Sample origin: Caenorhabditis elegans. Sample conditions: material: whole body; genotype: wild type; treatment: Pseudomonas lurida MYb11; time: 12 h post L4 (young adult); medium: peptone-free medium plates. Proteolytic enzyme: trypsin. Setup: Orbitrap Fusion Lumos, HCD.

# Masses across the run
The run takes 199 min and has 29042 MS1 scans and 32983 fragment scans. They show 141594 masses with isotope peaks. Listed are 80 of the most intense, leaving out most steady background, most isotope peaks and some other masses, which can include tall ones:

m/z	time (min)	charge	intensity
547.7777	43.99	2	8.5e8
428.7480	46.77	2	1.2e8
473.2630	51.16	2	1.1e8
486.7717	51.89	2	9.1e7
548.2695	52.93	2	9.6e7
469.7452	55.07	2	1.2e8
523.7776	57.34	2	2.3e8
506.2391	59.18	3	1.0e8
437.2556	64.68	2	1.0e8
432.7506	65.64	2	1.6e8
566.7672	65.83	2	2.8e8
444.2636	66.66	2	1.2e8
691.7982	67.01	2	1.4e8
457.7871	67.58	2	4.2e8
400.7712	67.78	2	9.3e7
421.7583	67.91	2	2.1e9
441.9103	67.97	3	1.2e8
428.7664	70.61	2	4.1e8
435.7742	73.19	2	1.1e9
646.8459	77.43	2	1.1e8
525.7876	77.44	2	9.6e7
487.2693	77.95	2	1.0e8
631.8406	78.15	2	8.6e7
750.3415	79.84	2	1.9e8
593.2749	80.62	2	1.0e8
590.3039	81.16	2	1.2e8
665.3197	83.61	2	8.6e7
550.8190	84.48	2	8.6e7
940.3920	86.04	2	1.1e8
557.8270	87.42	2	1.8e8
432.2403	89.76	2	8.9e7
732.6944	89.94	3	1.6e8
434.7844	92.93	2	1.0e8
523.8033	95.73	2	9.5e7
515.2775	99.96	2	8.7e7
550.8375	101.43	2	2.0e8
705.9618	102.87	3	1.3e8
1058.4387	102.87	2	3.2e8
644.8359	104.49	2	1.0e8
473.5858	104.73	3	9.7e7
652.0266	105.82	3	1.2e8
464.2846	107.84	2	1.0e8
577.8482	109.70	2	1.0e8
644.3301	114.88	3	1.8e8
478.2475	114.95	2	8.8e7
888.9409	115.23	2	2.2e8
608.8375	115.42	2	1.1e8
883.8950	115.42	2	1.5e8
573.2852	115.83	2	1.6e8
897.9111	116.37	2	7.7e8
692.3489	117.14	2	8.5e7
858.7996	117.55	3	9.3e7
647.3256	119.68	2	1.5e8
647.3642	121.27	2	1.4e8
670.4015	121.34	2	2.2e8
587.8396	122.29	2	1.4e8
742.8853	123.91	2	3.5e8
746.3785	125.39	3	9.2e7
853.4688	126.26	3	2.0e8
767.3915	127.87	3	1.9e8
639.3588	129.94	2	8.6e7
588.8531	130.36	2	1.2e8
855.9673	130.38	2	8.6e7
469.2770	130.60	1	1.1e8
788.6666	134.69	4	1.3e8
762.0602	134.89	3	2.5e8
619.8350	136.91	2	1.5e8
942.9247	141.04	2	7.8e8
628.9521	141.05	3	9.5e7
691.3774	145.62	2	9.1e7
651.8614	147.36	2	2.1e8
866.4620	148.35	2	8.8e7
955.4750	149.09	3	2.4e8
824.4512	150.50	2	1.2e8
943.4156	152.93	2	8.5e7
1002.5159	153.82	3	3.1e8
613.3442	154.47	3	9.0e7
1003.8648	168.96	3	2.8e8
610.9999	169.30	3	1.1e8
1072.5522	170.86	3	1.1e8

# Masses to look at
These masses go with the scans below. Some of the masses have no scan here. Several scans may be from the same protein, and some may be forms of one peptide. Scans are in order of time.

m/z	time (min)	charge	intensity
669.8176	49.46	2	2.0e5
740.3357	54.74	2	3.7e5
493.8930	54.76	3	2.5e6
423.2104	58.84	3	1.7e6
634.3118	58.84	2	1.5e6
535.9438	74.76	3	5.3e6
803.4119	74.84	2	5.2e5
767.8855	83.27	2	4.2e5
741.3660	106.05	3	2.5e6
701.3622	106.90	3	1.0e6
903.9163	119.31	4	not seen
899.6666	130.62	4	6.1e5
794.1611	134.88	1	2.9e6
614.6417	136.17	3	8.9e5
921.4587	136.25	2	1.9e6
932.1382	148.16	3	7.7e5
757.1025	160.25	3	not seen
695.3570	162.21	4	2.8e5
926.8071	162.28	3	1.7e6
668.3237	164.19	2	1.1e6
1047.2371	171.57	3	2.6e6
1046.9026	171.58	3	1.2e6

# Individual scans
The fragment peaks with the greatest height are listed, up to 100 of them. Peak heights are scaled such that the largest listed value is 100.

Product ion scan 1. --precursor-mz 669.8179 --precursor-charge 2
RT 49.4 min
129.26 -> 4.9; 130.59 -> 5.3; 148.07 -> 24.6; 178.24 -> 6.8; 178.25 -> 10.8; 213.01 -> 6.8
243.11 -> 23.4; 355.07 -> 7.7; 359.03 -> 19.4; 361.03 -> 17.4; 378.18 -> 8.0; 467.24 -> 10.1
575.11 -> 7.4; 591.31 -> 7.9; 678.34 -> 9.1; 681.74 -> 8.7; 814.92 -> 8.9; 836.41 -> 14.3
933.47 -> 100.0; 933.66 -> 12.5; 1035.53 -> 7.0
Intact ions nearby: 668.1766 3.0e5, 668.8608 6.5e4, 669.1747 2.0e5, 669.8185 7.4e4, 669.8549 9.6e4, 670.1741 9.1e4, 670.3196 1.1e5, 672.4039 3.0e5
Top candidate: GANYPSASTSEVR
Estimated confidence: probable
Other contenders: n/a
From: beta-N-acetylhexosaminidase (hex-2, G5EFL1)
Fragment assignments:
243.11,b3
467.24,y9^2+
591.31,y5
678.34,y6
836.41,y8
933.47,y9

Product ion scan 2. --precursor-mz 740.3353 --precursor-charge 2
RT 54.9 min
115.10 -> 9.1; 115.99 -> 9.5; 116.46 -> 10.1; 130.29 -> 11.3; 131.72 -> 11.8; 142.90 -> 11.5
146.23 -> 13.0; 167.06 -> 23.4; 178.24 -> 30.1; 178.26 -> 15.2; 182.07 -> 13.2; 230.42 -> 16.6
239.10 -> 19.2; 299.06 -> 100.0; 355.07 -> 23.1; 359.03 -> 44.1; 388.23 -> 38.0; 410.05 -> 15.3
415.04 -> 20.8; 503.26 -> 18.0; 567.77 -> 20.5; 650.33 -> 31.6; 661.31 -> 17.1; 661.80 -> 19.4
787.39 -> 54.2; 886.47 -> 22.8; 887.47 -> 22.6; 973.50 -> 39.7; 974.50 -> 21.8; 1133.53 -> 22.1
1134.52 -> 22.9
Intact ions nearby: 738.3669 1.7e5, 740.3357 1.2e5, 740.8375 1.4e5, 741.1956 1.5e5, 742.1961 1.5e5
Top candidate: ASSTC(cam)SVHFDNVR
Estimated confidence: secure
Other contenders: n/a
From: Short/branched chain specific acyl-CoA dehydrogenase, mitochondrial (acdh-3, O44549)
Fragment assignments:
388.23,y3
503.26,y4
650.33,y5
661.31,y11^2+
661.80,y11^2+ isotope
787.39,y6
973.50,y8
1133.53,y9

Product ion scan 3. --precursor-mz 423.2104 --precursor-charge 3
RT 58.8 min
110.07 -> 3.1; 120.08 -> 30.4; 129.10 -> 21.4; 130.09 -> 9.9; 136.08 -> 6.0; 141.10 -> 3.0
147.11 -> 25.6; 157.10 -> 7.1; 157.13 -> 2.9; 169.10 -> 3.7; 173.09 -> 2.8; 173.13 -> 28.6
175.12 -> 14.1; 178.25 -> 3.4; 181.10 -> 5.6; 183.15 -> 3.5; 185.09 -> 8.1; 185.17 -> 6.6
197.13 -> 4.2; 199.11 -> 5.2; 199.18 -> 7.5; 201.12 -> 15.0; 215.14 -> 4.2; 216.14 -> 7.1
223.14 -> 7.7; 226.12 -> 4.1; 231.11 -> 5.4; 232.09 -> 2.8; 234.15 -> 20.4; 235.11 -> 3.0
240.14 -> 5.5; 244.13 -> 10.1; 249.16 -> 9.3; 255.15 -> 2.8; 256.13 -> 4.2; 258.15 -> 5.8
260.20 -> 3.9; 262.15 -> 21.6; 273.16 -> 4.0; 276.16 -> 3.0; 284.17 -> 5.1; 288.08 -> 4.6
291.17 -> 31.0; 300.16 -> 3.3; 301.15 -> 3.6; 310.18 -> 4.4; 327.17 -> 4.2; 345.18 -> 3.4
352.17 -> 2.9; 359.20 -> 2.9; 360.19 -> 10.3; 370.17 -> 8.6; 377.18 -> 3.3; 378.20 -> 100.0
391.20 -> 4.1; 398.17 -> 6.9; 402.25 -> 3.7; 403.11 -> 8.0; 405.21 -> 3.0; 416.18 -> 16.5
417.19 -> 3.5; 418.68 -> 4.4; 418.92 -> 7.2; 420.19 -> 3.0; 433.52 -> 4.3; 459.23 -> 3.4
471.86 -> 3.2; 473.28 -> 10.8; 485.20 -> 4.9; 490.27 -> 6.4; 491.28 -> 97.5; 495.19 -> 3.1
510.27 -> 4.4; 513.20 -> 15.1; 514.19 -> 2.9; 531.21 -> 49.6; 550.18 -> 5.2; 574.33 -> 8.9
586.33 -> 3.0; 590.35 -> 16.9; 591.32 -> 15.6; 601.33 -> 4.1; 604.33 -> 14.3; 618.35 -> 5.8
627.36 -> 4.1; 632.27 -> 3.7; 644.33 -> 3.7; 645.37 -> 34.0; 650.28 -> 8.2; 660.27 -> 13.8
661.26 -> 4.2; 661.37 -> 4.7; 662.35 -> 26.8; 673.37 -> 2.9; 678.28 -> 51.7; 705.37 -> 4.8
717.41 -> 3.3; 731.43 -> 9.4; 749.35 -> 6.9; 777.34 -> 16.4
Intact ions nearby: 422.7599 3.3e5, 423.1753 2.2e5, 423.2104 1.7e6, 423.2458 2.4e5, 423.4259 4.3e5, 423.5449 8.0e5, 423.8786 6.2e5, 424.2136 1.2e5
Top candidate: KDGDDFVISGSK
Estimated confidence: secure
Other contenders: n/a
From: Short/branched chain specific acyl-CoA dehydrogenase, mitochondrial (acdh-3, O44549)
Fragment assignments:
120.08,immonium F
129.10,y1-H2O
130.09,y1-NH3
147.11,y1
173.13,IS-CO internal
201.12,IS internal
216.14,a2
226.12,b2-H2O
232.09,SGS internal
234.15,y2
240.14,ISG-H2O internal
244.13,b2
258.15,ISG internal
273.16,a3
288.08,DGD internal
291.17,y3
301.15,b3
345.18,ISGS internal
360.19,y4-H2O
378.20,y4
398.17,b4-H2O
403.11,DGDD internal
416.18,b4
473.28,y5-H2O
491.28,y5
513.20,b5-H2O
531.21,b5
590.35,y6
650.28,a6
660.27,b6-H2O
661.26,b6-NH3
678.28,b6
749.35,a7
777.34,b7

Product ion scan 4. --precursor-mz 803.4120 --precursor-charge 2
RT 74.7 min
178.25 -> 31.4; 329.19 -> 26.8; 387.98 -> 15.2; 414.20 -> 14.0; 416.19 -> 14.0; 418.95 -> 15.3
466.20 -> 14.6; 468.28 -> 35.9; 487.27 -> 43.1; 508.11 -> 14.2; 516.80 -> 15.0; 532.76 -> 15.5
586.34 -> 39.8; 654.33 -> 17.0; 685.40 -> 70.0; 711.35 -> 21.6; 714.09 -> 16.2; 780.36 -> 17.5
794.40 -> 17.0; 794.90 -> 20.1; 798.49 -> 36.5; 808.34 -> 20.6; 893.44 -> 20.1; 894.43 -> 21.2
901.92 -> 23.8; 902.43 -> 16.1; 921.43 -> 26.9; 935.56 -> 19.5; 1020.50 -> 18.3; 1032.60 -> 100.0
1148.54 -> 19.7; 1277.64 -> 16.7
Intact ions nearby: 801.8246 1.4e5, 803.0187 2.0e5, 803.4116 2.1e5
Top candidate: LANDC(cam)PHIVVGTPGR
Estimated confidence: secure
Other contenders: n/a
From: Spliceosome RNA helicase DDX39B homolog (hel-1, Q18212)
Fragment assignments:
329.19,y3
414.20,b4
468.28,y9^2+
487.27,y5
516.80,y10^2+
586.34,y6
654.33,y12^2+
685.40,y7
711.35,y13^2+
794.40,parent-H2O^2+
794.90,parent-NH3^2+
798.49,y8
808.34,b7
893.44,a8
921.43,b8
935.56,y9
1020.50,b9
1032.60,y10
1277.64,b12

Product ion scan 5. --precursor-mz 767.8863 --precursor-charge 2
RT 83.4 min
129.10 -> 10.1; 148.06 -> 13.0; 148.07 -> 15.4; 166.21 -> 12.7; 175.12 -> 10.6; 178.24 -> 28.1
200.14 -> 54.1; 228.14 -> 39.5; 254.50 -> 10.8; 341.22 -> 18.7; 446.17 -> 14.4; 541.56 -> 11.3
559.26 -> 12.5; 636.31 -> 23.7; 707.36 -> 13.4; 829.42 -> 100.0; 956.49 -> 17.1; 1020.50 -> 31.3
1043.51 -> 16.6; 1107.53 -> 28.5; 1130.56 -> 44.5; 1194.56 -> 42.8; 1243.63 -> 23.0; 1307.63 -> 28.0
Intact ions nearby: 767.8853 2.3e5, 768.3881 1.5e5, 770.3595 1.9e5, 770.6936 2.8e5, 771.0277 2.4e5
Top candidate: NILSSGGGAAAGSM(ox)LGR
Estimated confidence: secure
Other contenders: n/a
From: TPM domain-containing protein (CELE_F15B9.10, A5Z2T9)
Fragment assignments:
175.12,y1
200.14,a2
228.14,b2
341.22,b3
636.31,y6
707.36,y7
956.49,b12
1020.50,y12
1043.51,b13
1107.53,y13
1130.56,y14-CH4SO
1194.56,y14
1307.63,y15

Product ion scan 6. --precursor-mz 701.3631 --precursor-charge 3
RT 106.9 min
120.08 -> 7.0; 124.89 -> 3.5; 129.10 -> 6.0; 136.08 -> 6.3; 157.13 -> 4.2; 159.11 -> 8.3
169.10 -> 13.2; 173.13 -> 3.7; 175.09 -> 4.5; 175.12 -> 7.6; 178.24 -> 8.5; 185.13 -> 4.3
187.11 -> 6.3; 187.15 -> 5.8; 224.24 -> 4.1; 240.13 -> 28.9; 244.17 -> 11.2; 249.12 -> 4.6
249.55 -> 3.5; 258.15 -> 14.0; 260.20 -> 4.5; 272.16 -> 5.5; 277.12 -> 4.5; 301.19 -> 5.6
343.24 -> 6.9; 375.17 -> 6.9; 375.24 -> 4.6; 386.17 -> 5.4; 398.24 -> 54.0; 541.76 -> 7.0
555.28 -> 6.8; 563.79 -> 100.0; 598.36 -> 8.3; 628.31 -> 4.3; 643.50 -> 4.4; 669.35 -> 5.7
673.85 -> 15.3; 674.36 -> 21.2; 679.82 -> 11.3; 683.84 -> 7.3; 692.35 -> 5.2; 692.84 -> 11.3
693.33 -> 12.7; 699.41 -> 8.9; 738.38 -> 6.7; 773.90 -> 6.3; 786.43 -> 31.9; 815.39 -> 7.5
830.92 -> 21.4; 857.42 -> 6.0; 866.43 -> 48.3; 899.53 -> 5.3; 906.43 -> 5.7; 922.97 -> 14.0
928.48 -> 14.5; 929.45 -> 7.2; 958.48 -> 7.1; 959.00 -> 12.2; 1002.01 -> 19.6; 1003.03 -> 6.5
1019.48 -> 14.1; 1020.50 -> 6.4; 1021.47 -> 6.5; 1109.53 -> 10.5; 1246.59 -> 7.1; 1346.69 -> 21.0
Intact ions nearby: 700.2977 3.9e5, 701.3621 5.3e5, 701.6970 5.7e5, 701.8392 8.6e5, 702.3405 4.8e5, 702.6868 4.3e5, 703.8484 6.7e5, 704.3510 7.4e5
Top candidate: unassigned

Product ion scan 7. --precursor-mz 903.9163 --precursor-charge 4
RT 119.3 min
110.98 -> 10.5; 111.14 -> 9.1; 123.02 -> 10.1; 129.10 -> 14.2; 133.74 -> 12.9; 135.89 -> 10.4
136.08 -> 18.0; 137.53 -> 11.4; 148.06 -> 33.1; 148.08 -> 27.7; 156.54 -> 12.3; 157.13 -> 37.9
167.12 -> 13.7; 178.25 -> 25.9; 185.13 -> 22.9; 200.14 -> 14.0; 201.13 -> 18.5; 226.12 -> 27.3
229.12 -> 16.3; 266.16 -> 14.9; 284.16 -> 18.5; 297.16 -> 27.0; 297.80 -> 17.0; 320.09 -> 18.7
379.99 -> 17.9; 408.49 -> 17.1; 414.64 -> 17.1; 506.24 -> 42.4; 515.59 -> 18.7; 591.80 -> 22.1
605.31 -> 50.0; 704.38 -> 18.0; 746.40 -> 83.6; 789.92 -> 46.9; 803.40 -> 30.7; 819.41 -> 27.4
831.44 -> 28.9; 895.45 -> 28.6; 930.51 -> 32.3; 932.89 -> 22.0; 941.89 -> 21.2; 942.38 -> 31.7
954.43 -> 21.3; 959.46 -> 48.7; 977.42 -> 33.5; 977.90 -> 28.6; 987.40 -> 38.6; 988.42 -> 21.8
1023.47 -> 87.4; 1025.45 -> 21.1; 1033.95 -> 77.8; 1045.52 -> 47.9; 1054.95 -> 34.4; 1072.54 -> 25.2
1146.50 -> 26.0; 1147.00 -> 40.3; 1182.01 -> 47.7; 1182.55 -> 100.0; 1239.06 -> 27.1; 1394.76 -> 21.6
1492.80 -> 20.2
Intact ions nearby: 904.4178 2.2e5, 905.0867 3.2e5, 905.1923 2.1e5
Top candidate: AIGDC(cam)GFEHPSEVQHEC(cam)IPQAILGM(ox)DVVC(cam)QAK picked at isotope +1
Estimated confidence: probable
Other contenders: n/a
From: Spliceosome RNA helicase DDX39B homolog (hel-1, Q18212)
Fragment assignments:
129.10,y1-H2O
157.13,a2
167.12,b2-H2O
185.13,b2
201.13,y2-NH3
297.16,PQA internal
320.09,GM(ox)D internal
506.24,y4
605.31,y5
704.38,y6
819.41,y7
959.46,y9-CH4SO
987.40,b9
1023.47,y9
1033.95,b18^2+
1072.54,y10-CH4SO
1146.50,b20^2+
1147.00,b20^2+ isotope
1182.01,b21^2+

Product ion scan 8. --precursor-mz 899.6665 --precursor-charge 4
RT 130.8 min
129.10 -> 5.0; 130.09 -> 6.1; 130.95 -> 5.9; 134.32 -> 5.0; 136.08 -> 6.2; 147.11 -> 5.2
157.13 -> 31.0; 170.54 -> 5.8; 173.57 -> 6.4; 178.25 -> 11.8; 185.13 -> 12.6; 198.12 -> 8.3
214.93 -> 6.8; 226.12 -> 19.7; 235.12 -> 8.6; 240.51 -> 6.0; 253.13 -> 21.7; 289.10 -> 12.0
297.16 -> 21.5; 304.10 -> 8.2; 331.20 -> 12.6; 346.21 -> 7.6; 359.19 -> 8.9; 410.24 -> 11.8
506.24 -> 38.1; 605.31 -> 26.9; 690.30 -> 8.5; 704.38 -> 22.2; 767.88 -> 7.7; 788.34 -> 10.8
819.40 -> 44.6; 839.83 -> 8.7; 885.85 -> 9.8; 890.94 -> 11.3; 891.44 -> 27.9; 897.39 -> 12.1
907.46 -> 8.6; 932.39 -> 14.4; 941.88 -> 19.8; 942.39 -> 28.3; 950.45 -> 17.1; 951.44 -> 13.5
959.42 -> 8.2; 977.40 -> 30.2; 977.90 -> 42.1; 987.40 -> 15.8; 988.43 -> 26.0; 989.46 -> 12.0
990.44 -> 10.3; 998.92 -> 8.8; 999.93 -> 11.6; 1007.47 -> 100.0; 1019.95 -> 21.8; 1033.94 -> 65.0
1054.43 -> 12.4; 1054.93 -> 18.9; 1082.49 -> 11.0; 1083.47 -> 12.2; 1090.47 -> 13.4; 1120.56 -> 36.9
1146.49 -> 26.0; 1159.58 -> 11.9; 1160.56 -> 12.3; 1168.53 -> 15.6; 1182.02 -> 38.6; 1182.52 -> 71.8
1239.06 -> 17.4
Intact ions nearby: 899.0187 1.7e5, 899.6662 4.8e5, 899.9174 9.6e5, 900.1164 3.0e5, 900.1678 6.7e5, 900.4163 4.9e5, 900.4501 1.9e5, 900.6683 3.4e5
Top candidate: AIGDC(cam)GFEHPSEVQHEC(cam)IPQAILGMDVVC(cam)QAK
Estimated confidence: secure
Other contenders: n/a
From: Spliceosome RNA helicase DDX39B homolog (hel-1, Q18212)
Fragment assignments:
129.10,y1-H2O
130.09,y1-NH3
147.11,y1
157.13,a2
185.13,b2
198.12,PQ-CO internal
226.12,PQ internal
235.12,HP internal
289.10,C(cam)Q internal
297.16,PQA internal
304.10,GMD internal
346.21,y3
410.24,IPQA internal
506.24,y4
605.31,y5
704.38,y6
819.40,y7
897.39,b16^2+
950.45,y8
977.40,b17^2+
977.90,b17^2+ isotope
987.40,b9
989.46,y9-H2O
990.44,y9-NH3
1007.47,y9
1033.94,b18^2+
1120.56,y10
1146.49,b20^2+
1182.02,b21^2+
1182.52,b21^2+ isotope

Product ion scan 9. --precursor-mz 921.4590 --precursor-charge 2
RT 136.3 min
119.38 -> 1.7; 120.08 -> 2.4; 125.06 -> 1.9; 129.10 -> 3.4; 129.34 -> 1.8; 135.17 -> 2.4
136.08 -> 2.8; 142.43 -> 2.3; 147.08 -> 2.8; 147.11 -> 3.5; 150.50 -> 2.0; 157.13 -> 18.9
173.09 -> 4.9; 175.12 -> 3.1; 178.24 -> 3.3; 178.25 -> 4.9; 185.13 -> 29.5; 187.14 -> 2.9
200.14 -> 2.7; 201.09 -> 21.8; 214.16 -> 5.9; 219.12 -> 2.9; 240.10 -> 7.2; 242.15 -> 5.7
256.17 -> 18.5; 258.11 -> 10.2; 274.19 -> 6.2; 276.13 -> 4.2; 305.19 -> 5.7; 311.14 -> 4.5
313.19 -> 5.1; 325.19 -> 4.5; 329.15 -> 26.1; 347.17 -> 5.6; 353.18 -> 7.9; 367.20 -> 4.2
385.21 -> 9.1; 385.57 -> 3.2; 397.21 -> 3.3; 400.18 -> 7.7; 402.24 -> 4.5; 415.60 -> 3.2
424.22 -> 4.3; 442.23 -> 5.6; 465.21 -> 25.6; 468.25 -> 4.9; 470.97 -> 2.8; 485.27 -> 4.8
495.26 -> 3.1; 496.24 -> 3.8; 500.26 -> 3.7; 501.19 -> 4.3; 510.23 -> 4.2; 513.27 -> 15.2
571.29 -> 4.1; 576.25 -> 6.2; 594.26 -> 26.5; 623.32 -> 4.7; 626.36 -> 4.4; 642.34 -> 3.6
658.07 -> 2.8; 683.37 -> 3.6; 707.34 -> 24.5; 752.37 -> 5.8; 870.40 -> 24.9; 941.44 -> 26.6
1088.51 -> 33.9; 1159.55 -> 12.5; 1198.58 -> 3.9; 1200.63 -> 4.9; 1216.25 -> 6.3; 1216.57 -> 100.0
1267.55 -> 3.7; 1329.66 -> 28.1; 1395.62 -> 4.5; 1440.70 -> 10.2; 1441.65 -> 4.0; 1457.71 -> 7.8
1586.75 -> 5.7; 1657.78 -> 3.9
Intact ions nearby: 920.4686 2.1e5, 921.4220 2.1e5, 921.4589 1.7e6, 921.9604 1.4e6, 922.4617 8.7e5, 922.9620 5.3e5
Top candidate: AIAEQIGAFAYLEC(cam)SAK
Estimated confidence: secure
Other contenders: n/a
From: Ras-like GTP-binding protein rhoA (rho-1, Q22038)
Fragment assignments:
120.08,immonium F
129.10,y1-H2O
136.08,immonium Y
147.11,y1
157.13,a2
173.09,AE-CO internal
185.13,b2
200.14,y2-H2O
201.09,AE internal
214.16,QI-CO internal
219.12,AF internal
240.10,EQ-H2O internal
242.15,QI internal
256.17,b3
258.11,EQ internal
276.13,GAF internal
305.19,y3
311.14,AEQ-H2O internal
329.15,AEQ internal
347.17,GAFA internal
367.20,b4-H2O
385.21,b4
442.23,IAEQ internal
465.21,y4
485.27,a5
495.26,b5-H2O
496.24,b5-NH3
513.27,b5
576.25,y5-H2O
594.26,y5
683.37,b7
707.34,y6
870.40,y7
941.44,y8
1088.51,y9
1159.55,y10
1216.57,y11
1329.66,y12
1440.70,y13-NH3
1457.71,y13
1586.75,y14

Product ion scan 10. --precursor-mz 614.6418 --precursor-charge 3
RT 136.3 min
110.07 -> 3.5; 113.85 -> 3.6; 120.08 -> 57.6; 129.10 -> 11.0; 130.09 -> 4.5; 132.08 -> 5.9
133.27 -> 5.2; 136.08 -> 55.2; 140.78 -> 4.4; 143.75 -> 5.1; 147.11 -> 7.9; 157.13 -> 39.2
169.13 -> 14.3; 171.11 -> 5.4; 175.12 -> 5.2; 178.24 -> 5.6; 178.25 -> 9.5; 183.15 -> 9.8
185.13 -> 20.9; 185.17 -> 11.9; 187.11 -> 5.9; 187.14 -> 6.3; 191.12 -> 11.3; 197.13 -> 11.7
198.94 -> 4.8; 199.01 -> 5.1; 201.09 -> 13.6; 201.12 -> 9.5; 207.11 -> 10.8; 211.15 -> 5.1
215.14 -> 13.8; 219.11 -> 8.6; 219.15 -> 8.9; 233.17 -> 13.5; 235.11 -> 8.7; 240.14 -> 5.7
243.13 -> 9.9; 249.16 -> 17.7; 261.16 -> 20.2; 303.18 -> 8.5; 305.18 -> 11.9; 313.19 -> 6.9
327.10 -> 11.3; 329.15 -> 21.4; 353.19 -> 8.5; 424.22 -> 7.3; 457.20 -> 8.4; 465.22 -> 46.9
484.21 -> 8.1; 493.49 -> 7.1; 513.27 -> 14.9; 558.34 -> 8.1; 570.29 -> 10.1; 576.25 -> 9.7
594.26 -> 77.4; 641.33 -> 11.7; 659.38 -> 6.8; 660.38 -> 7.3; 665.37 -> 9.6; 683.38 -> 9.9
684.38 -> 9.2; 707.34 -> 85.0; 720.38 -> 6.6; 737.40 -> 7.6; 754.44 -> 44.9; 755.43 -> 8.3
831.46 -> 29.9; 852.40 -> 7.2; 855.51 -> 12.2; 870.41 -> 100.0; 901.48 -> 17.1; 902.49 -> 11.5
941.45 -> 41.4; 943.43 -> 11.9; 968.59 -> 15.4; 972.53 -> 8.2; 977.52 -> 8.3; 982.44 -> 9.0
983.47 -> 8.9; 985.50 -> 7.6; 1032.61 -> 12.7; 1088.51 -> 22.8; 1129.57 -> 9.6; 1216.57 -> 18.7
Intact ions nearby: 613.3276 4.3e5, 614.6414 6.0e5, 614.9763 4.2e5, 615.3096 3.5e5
Same neutral mass as scan 9, in a different charge state and at about the same time. Shared peaks include that scan's y3, y4, y5, y6, y7, y8, y9 and y11.
Top candidate: AIAEQIGAFAYLEC(cam)SAK
Estimated confidence: secure
Other contenders: n/a
From: Ras-like GTP-binding protein rhoA (rho-1, Q22038)
Fragment assignments:
120.08,immonium F
129.10,y1-H2O
130.09,y1-NH3
136.08,immonium Y
147.11,y1
157.13,a2
171.11,IG internal
185.13,b2
191.12,AF-CO internal
201.09,AE internal
201.12,y2-NH3
207.11,AY-CO internal
215.14,LE-CO internal
219.11,AF internal
235.11,AY internal
243.13,LE internal
305.18,y3
329.15,AEQ internal
465.22,y4
513.27,b5
576.25,y5-H2O
594.26,y5
665.37,b7-H2O
683.38,b7
707.34,y6
737.40,b8-NH3
852.40,y7-H2O
870.41,y7
901.48,b9
941.45,y8
972.53,b10
1088.51,y9
1216.57,y11

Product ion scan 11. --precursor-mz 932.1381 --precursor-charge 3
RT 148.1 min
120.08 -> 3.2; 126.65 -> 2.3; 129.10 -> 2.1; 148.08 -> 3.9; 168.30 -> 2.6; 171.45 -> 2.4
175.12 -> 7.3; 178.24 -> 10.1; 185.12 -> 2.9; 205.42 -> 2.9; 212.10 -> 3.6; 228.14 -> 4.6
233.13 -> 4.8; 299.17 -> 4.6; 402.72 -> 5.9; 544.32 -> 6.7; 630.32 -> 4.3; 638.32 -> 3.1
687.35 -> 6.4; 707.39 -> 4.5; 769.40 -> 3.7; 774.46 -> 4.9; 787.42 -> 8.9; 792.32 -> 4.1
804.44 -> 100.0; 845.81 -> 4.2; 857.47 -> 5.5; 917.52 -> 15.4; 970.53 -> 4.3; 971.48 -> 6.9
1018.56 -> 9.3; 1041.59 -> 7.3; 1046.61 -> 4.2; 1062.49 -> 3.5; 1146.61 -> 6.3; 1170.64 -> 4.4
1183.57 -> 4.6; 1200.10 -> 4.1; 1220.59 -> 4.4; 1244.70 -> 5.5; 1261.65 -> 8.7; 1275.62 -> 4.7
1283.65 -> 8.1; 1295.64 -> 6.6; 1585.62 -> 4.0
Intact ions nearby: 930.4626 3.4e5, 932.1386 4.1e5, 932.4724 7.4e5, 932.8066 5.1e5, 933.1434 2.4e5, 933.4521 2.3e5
Top candidate: IGIGAQM(ox)LGLAQGC(cam)FDQTIPYLQQR
Estimated confidence: secure
Other contenders: n/a
From: Short/branched chain specific acyl-CoA dehydrogenase, mitochondrial (acdh-3, O44549)
Fragment assignments:
120.08,immonium F
175.12,y1
228.14,GIG internal
299.17,GIGA internal
402.72,y6^2+
544.32,y4
687.35,b7
707.39,y5
787.42,y6-NH3
804.44,y6
857.47,b9
917.52,y7
970.53,b10
1018.56,y8
1041.59,b11
1146.61,y9
1183.57,y20-NH3^2+
1261.65,y10

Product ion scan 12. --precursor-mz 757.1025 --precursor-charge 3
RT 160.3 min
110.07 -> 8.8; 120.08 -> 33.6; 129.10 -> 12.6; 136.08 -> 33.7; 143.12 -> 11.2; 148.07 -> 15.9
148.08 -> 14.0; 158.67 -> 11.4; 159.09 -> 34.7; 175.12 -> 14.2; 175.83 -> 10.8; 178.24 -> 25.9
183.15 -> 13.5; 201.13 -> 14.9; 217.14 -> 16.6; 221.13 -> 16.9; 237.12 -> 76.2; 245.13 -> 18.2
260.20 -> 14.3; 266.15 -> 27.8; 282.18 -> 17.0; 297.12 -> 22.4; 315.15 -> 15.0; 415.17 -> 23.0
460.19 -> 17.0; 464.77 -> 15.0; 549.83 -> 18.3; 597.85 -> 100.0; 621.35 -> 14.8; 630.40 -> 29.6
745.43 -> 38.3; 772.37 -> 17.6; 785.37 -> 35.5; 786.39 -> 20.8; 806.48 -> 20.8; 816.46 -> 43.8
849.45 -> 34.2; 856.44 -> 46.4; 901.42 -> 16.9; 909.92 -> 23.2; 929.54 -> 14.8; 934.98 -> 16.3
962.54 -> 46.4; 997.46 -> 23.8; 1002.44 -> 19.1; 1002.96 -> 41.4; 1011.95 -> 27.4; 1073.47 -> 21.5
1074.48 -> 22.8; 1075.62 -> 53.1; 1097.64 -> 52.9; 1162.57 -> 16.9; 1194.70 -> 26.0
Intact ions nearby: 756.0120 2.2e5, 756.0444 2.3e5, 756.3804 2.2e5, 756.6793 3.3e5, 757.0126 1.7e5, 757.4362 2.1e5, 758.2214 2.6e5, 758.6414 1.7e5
Top candidate: VEELLHQLLPPAIADTLIAGR
Estimated confidence: probable
Other contenders: n/a
From: Receptor-type guanylate cyclase gcy-28 (gcy-28, Q86GV3)
Fragment assignments:
110.07,immonium H
175.12,y1
201.13,a2
266.15,PPA internal
282.18,PAI internal
597.85,y12^2+
630.40,y6
745.43,y7
816.46,y8
849.45,b7
929.54,y9
962.54,b8
1075.62,b9
1097.64,y11
1194.70,y12

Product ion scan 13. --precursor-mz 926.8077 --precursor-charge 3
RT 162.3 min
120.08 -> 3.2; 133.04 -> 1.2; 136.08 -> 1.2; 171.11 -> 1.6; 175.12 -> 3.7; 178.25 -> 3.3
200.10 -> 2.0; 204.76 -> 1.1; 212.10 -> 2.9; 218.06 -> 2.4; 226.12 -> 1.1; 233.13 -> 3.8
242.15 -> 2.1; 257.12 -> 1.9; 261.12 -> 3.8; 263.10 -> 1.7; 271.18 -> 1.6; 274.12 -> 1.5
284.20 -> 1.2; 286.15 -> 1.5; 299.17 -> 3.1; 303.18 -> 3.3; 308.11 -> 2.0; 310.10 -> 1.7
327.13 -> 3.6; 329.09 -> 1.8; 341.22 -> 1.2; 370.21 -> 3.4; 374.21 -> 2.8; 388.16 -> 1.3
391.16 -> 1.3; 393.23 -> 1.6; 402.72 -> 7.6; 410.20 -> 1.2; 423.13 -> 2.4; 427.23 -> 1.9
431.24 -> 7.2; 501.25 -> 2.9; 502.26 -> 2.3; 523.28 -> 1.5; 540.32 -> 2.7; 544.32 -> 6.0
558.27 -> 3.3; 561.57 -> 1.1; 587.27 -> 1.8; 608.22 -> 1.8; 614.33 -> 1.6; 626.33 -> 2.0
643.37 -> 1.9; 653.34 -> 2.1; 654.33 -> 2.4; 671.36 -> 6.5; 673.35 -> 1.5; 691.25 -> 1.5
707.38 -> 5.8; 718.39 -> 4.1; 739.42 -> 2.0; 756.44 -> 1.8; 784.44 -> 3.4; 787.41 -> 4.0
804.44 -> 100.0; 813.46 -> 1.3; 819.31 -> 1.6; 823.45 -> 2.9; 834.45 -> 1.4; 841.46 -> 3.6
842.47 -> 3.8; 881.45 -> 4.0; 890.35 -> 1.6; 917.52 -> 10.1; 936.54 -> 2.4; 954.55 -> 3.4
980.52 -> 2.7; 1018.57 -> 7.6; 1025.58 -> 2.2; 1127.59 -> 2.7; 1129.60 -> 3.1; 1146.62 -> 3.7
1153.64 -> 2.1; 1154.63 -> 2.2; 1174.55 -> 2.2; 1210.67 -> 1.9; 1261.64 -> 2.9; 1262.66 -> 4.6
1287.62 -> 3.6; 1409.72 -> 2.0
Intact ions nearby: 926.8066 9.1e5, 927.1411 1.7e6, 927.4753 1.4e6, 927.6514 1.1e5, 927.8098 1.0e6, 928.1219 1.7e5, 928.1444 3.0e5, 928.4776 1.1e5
Compared with scan 11, this peptide measures about 15.99 Da lighter. Recurring here: scan 11's y4, y5, y6, y6^2+, y7, y8, y9 and y10. Shifted by that mass: that scan's b7 to 671.36, b9 to 841.46, b10 to 954.55, b11 to 1025.58.
Top candidate: IGIGAQMLGLAQGC(cam)FDQTIPYLQQR
Estimated confidence: secure
Other contenders: n/a
From: Short/branched chain specific acyl-CoA dehydrogenase, mitochondrial (acdh-3, O44549)
Fragment assignments:
120.08,immonium F
133.04,immonium C(cam)
136.08,immonium Y
171.11,b2
175.12,y1
200.10,AQ internal
218.06,GC(cam) internal
233.13,PY-CO internal
242.15,LQ internal
257.12,QQ internal
261.12,PY internal
263.10,FD internal
284.20,b3
286.15,y2-NH3
299.17,GIGA internal
303.18,y2
308.11,C(cam)F internal
341.22,b4
370.21,LQQ internal
374.21,IPY internal
388.16,GAQM internal
391.16,FDQ internal
402.72,y6^2+
423.13,C(cam)FD internal
431.24,y3
502.26,PYLQ internal
523.28,b6-NH3
540.32,b6
544.32,y4
653.34,b7-H2O
654.33,b7-NH3
671.36,b7
707.38,y5
756.44,a8
784.44,b8
787.41,y6-NH3
804.44,y6
813.46,a9
823.45,b9-H2O
841.46,b9
842.47,b9 isotope
917.52,y7
936.54,b10-H2O
954.55,b10
1018.57,y8
1025.58,b11
1129.60,y9-NH3
1146.62,y9
1153.64,b12
1210.67,b13
1261.64,y10

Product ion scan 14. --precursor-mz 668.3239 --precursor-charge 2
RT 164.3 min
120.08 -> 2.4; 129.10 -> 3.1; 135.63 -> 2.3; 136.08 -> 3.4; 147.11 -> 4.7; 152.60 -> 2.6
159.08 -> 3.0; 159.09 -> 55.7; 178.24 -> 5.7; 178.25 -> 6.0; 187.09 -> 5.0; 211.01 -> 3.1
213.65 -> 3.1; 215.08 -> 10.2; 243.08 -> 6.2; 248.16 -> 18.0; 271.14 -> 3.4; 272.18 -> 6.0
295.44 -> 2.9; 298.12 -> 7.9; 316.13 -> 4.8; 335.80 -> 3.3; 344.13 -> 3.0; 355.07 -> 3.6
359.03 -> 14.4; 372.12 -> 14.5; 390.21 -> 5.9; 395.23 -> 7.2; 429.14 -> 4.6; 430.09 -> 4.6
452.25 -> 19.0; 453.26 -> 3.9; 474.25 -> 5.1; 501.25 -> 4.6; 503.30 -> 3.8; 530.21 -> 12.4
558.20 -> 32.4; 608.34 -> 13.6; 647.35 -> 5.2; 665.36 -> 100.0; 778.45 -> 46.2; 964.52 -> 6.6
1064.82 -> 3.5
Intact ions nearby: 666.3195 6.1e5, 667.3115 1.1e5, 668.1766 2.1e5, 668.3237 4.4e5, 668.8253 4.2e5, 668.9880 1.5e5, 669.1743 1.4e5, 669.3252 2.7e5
Top candidate: C(pyrocam)VEWLGGVGFTK
Estimated confidence: favoured
Other contenders: n/a
From: Short/branched chain specific acyl-CoA dehydrogenase, mitochondrial (acdh-3, O44549), if the peptide is right
Fragment assignments:
120.08,immonium F
129.10,y1-H2O
147.11,y1
159.09,immonium W
215.08,a2
243.08,b2
248.16,y2
271.14,GGVG internal
298.12,EW-H2O internal
316.13,EW internal
372.12,b3
395.23,y3
452.25,y4
474.25,y9-NH3^2+
530.21,a4
558.20,b4
608.34,y6
665.36,y7
778.45,y8
964.52,y9

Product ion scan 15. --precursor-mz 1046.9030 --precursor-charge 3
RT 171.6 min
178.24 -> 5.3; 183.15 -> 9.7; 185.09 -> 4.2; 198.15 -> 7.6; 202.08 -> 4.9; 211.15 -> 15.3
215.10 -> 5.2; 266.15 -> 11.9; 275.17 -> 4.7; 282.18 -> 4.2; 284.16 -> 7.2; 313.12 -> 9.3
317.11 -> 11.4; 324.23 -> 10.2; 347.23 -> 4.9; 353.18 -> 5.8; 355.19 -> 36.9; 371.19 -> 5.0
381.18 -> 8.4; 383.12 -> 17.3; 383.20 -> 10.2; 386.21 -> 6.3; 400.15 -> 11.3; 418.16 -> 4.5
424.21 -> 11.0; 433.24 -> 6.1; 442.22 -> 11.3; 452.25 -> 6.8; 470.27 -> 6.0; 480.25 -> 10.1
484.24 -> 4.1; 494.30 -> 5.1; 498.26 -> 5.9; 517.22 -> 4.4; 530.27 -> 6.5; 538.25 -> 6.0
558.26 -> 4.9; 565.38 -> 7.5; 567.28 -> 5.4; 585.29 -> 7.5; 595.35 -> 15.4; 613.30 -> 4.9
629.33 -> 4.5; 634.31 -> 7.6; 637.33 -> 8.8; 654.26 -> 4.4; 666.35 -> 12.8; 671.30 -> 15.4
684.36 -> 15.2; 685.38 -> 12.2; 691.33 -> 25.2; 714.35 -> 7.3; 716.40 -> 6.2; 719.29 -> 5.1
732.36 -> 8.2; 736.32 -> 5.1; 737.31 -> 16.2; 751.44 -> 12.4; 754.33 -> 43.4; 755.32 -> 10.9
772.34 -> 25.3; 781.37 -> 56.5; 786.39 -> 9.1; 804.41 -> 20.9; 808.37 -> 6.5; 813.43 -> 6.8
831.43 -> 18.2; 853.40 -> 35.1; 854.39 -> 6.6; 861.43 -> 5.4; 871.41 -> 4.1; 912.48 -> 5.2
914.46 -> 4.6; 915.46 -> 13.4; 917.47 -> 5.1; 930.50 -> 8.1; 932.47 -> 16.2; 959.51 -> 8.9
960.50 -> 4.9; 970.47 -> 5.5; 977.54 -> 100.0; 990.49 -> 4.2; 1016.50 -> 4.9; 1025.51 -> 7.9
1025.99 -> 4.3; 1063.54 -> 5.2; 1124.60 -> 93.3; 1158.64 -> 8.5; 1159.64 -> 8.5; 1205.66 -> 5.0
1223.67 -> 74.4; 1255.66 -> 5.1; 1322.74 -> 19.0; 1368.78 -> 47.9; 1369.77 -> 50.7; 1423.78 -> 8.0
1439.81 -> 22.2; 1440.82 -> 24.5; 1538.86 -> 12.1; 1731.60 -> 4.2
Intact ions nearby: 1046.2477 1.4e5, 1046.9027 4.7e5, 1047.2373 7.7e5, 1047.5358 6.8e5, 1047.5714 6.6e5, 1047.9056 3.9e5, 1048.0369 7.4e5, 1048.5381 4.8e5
Top candidate: VDPSVSVFVDVQNTLVAPLIIQLGTEEQK
Estimated confidence: secure
Other contenders: n/a
From: Short/branched chain specific acyl-CoA dehydrogenase, mitochondrial (acdh-3, O44549)
Fragment assignments:
215.10,b2
275.17,y2
282.18,APL internal
284.16,a3
324.23,PLI internal
371.19,PSVS internal
381.18,b4-H2O
386.21,y3-H2O
470.27,a5
480.25,b5-H2O
498.26,b5
567.28,b6-H2O
585.29,b6
634.31,y5
666.35,b7-H2O
684.36,b7
691.33,y6
786.39,y7-H2O
804.41,y7
831.43,b8
912.48,b9-H2O
914.46,y8-H2O
915.46,y8-NH3
930.50,b9
932.47,y8
1158.64,y10
1159.64,y10 isotope
1368.78,y12
1369.77,y12 isotope
1439.81,y13
1440.82,y13 isotope

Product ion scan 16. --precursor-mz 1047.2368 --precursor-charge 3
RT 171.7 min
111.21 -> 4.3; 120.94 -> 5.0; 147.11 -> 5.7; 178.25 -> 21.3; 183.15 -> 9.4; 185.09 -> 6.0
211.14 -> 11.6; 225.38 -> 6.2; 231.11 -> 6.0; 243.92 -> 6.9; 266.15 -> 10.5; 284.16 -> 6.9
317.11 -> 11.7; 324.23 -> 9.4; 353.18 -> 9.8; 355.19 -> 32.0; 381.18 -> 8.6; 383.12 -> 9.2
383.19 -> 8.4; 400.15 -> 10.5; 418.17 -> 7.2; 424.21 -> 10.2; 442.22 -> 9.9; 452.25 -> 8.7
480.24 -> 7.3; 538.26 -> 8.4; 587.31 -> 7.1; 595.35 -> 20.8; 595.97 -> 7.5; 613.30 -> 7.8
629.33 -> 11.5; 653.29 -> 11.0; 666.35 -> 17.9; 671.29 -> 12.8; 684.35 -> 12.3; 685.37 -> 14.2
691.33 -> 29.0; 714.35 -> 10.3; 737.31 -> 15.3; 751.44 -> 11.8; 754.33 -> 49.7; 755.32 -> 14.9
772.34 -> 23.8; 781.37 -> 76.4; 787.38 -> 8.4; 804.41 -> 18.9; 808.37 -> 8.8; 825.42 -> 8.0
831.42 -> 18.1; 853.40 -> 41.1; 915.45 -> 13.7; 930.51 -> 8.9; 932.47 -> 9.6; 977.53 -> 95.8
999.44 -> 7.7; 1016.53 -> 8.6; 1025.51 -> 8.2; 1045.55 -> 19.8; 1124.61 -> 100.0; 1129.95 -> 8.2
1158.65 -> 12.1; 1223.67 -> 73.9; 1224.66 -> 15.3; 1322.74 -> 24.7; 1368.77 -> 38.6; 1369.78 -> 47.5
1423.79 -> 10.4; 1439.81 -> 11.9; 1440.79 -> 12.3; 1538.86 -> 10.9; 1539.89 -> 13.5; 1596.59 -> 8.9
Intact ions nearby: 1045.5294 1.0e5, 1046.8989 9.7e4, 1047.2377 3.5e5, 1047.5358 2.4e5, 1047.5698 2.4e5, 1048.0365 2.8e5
Top candidate: VDPSVSVFVDVQNTLVAPLIIQLGTEEQK picked at isotope +1
Estimated confidence: probable
Other contenders: n/a
From: Short/branched chain specific acyl-CoA dehydrogenase, mitochondrial (acdh-3, O44549)
Fragment assignments:
147.11,y1
284.16,a3
324.23,PLI internal
381.18,b4-H2O
480.24,b5-H2O
666.35,b7-H2O
684.35,b7
691.33,y6
787.38,y7-NH3
804.41,y7
831.42,b8
915.45,y8-NH3
930.51,b9
932.47,y8
1045.55,y9
1158.65,y10
1368.77,y12
1369.78,y12 isotope
1439.81,y13
1538.86,y14

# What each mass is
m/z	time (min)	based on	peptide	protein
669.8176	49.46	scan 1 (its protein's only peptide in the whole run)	GANYPSASTSEVR	hex-2 (rests on one peptide)
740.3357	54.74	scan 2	ASSTC(cam)SVHFDNVR	acdh-3
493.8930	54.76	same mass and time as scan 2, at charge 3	ASSTC(cam)SVHFDNVR	acdh-3
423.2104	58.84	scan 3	KDGDDFVISGSK	acdh-3
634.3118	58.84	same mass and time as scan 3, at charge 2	KDGDDFVISGSK	acdh-3
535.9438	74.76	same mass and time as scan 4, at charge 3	LANDC(cam)PHIVVGTPGR	hel-1
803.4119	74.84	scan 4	LANDC(cam)PHIVVGTPGR	hel-1
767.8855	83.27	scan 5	NILSSGGGAAAGSM(ox)LGR	TPM domain-containing protein (A5Z2T9)
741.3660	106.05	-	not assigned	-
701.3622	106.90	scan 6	not assigned	-
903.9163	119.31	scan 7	AIGDC(cam)GFEHPSEVQHEC(cam)IPQAILGM(ox)DVVC(cam)QAK picked at isotope +1	hel-1
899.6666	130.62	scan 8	AIGDC(cam)GFEHPSEVQHEC(cam)IPQAILGMDVVC(cam)QAK	hel-1
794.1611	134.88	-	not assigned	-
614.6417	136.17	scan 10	AIAEQIGAFAYLEC(cam)SAK	rho-1
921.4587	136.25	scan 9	AIAEQIGAFAYLEC(cam)SAK	rho-1
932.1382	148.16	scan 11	IGIGAQM(ox)LGLAQGC(cam)FDQTIPYLQQR	acdh-3
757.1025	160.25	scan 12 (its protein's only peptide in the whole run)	VEELLHQLLPPAIADTLIAGR	gcy-28 (rests on one peptide)
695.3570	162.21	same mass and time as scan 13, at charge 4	IGIGAQMLGLAQGC(cam)FDQTIPYLQQR	acdh-3
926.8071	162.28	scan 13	IGIGAQMLGLAQGC(cam)FDQTIPYLQQR	acdh-3
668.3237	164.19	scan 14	C(pyrocam)VEWLGGVGFTK (uncertain)	acdh-3, if the peptide is right
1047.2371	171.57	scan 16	VDPSVSVFVDVQNTLVAPLIIQLGTEEQK picked at isotope +1	acdh-3
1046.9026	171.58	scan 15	VDPSVSVFVDVQNTLVAPLIIQLGTEEQK	acdh-3

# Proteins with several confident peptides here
- Scans 2, 3, 11, 13, 15 and 16: 4 peptides of Short/branched chain specific acyl-CoA dehydrogenase, mitochondrial (acdh-3, O44549). These scans cover residues 114-142, 177-188, 240-252 and 278-302 of its 419 residues. Scan 14 may belong here too.
- Scans 4, 7 and 8: 2 peptides of Spliceosome RNA helicase DDX39B homolog (hel-1, Q18212). These scans cover residues 55-86 and 157-171 of its 425 residues.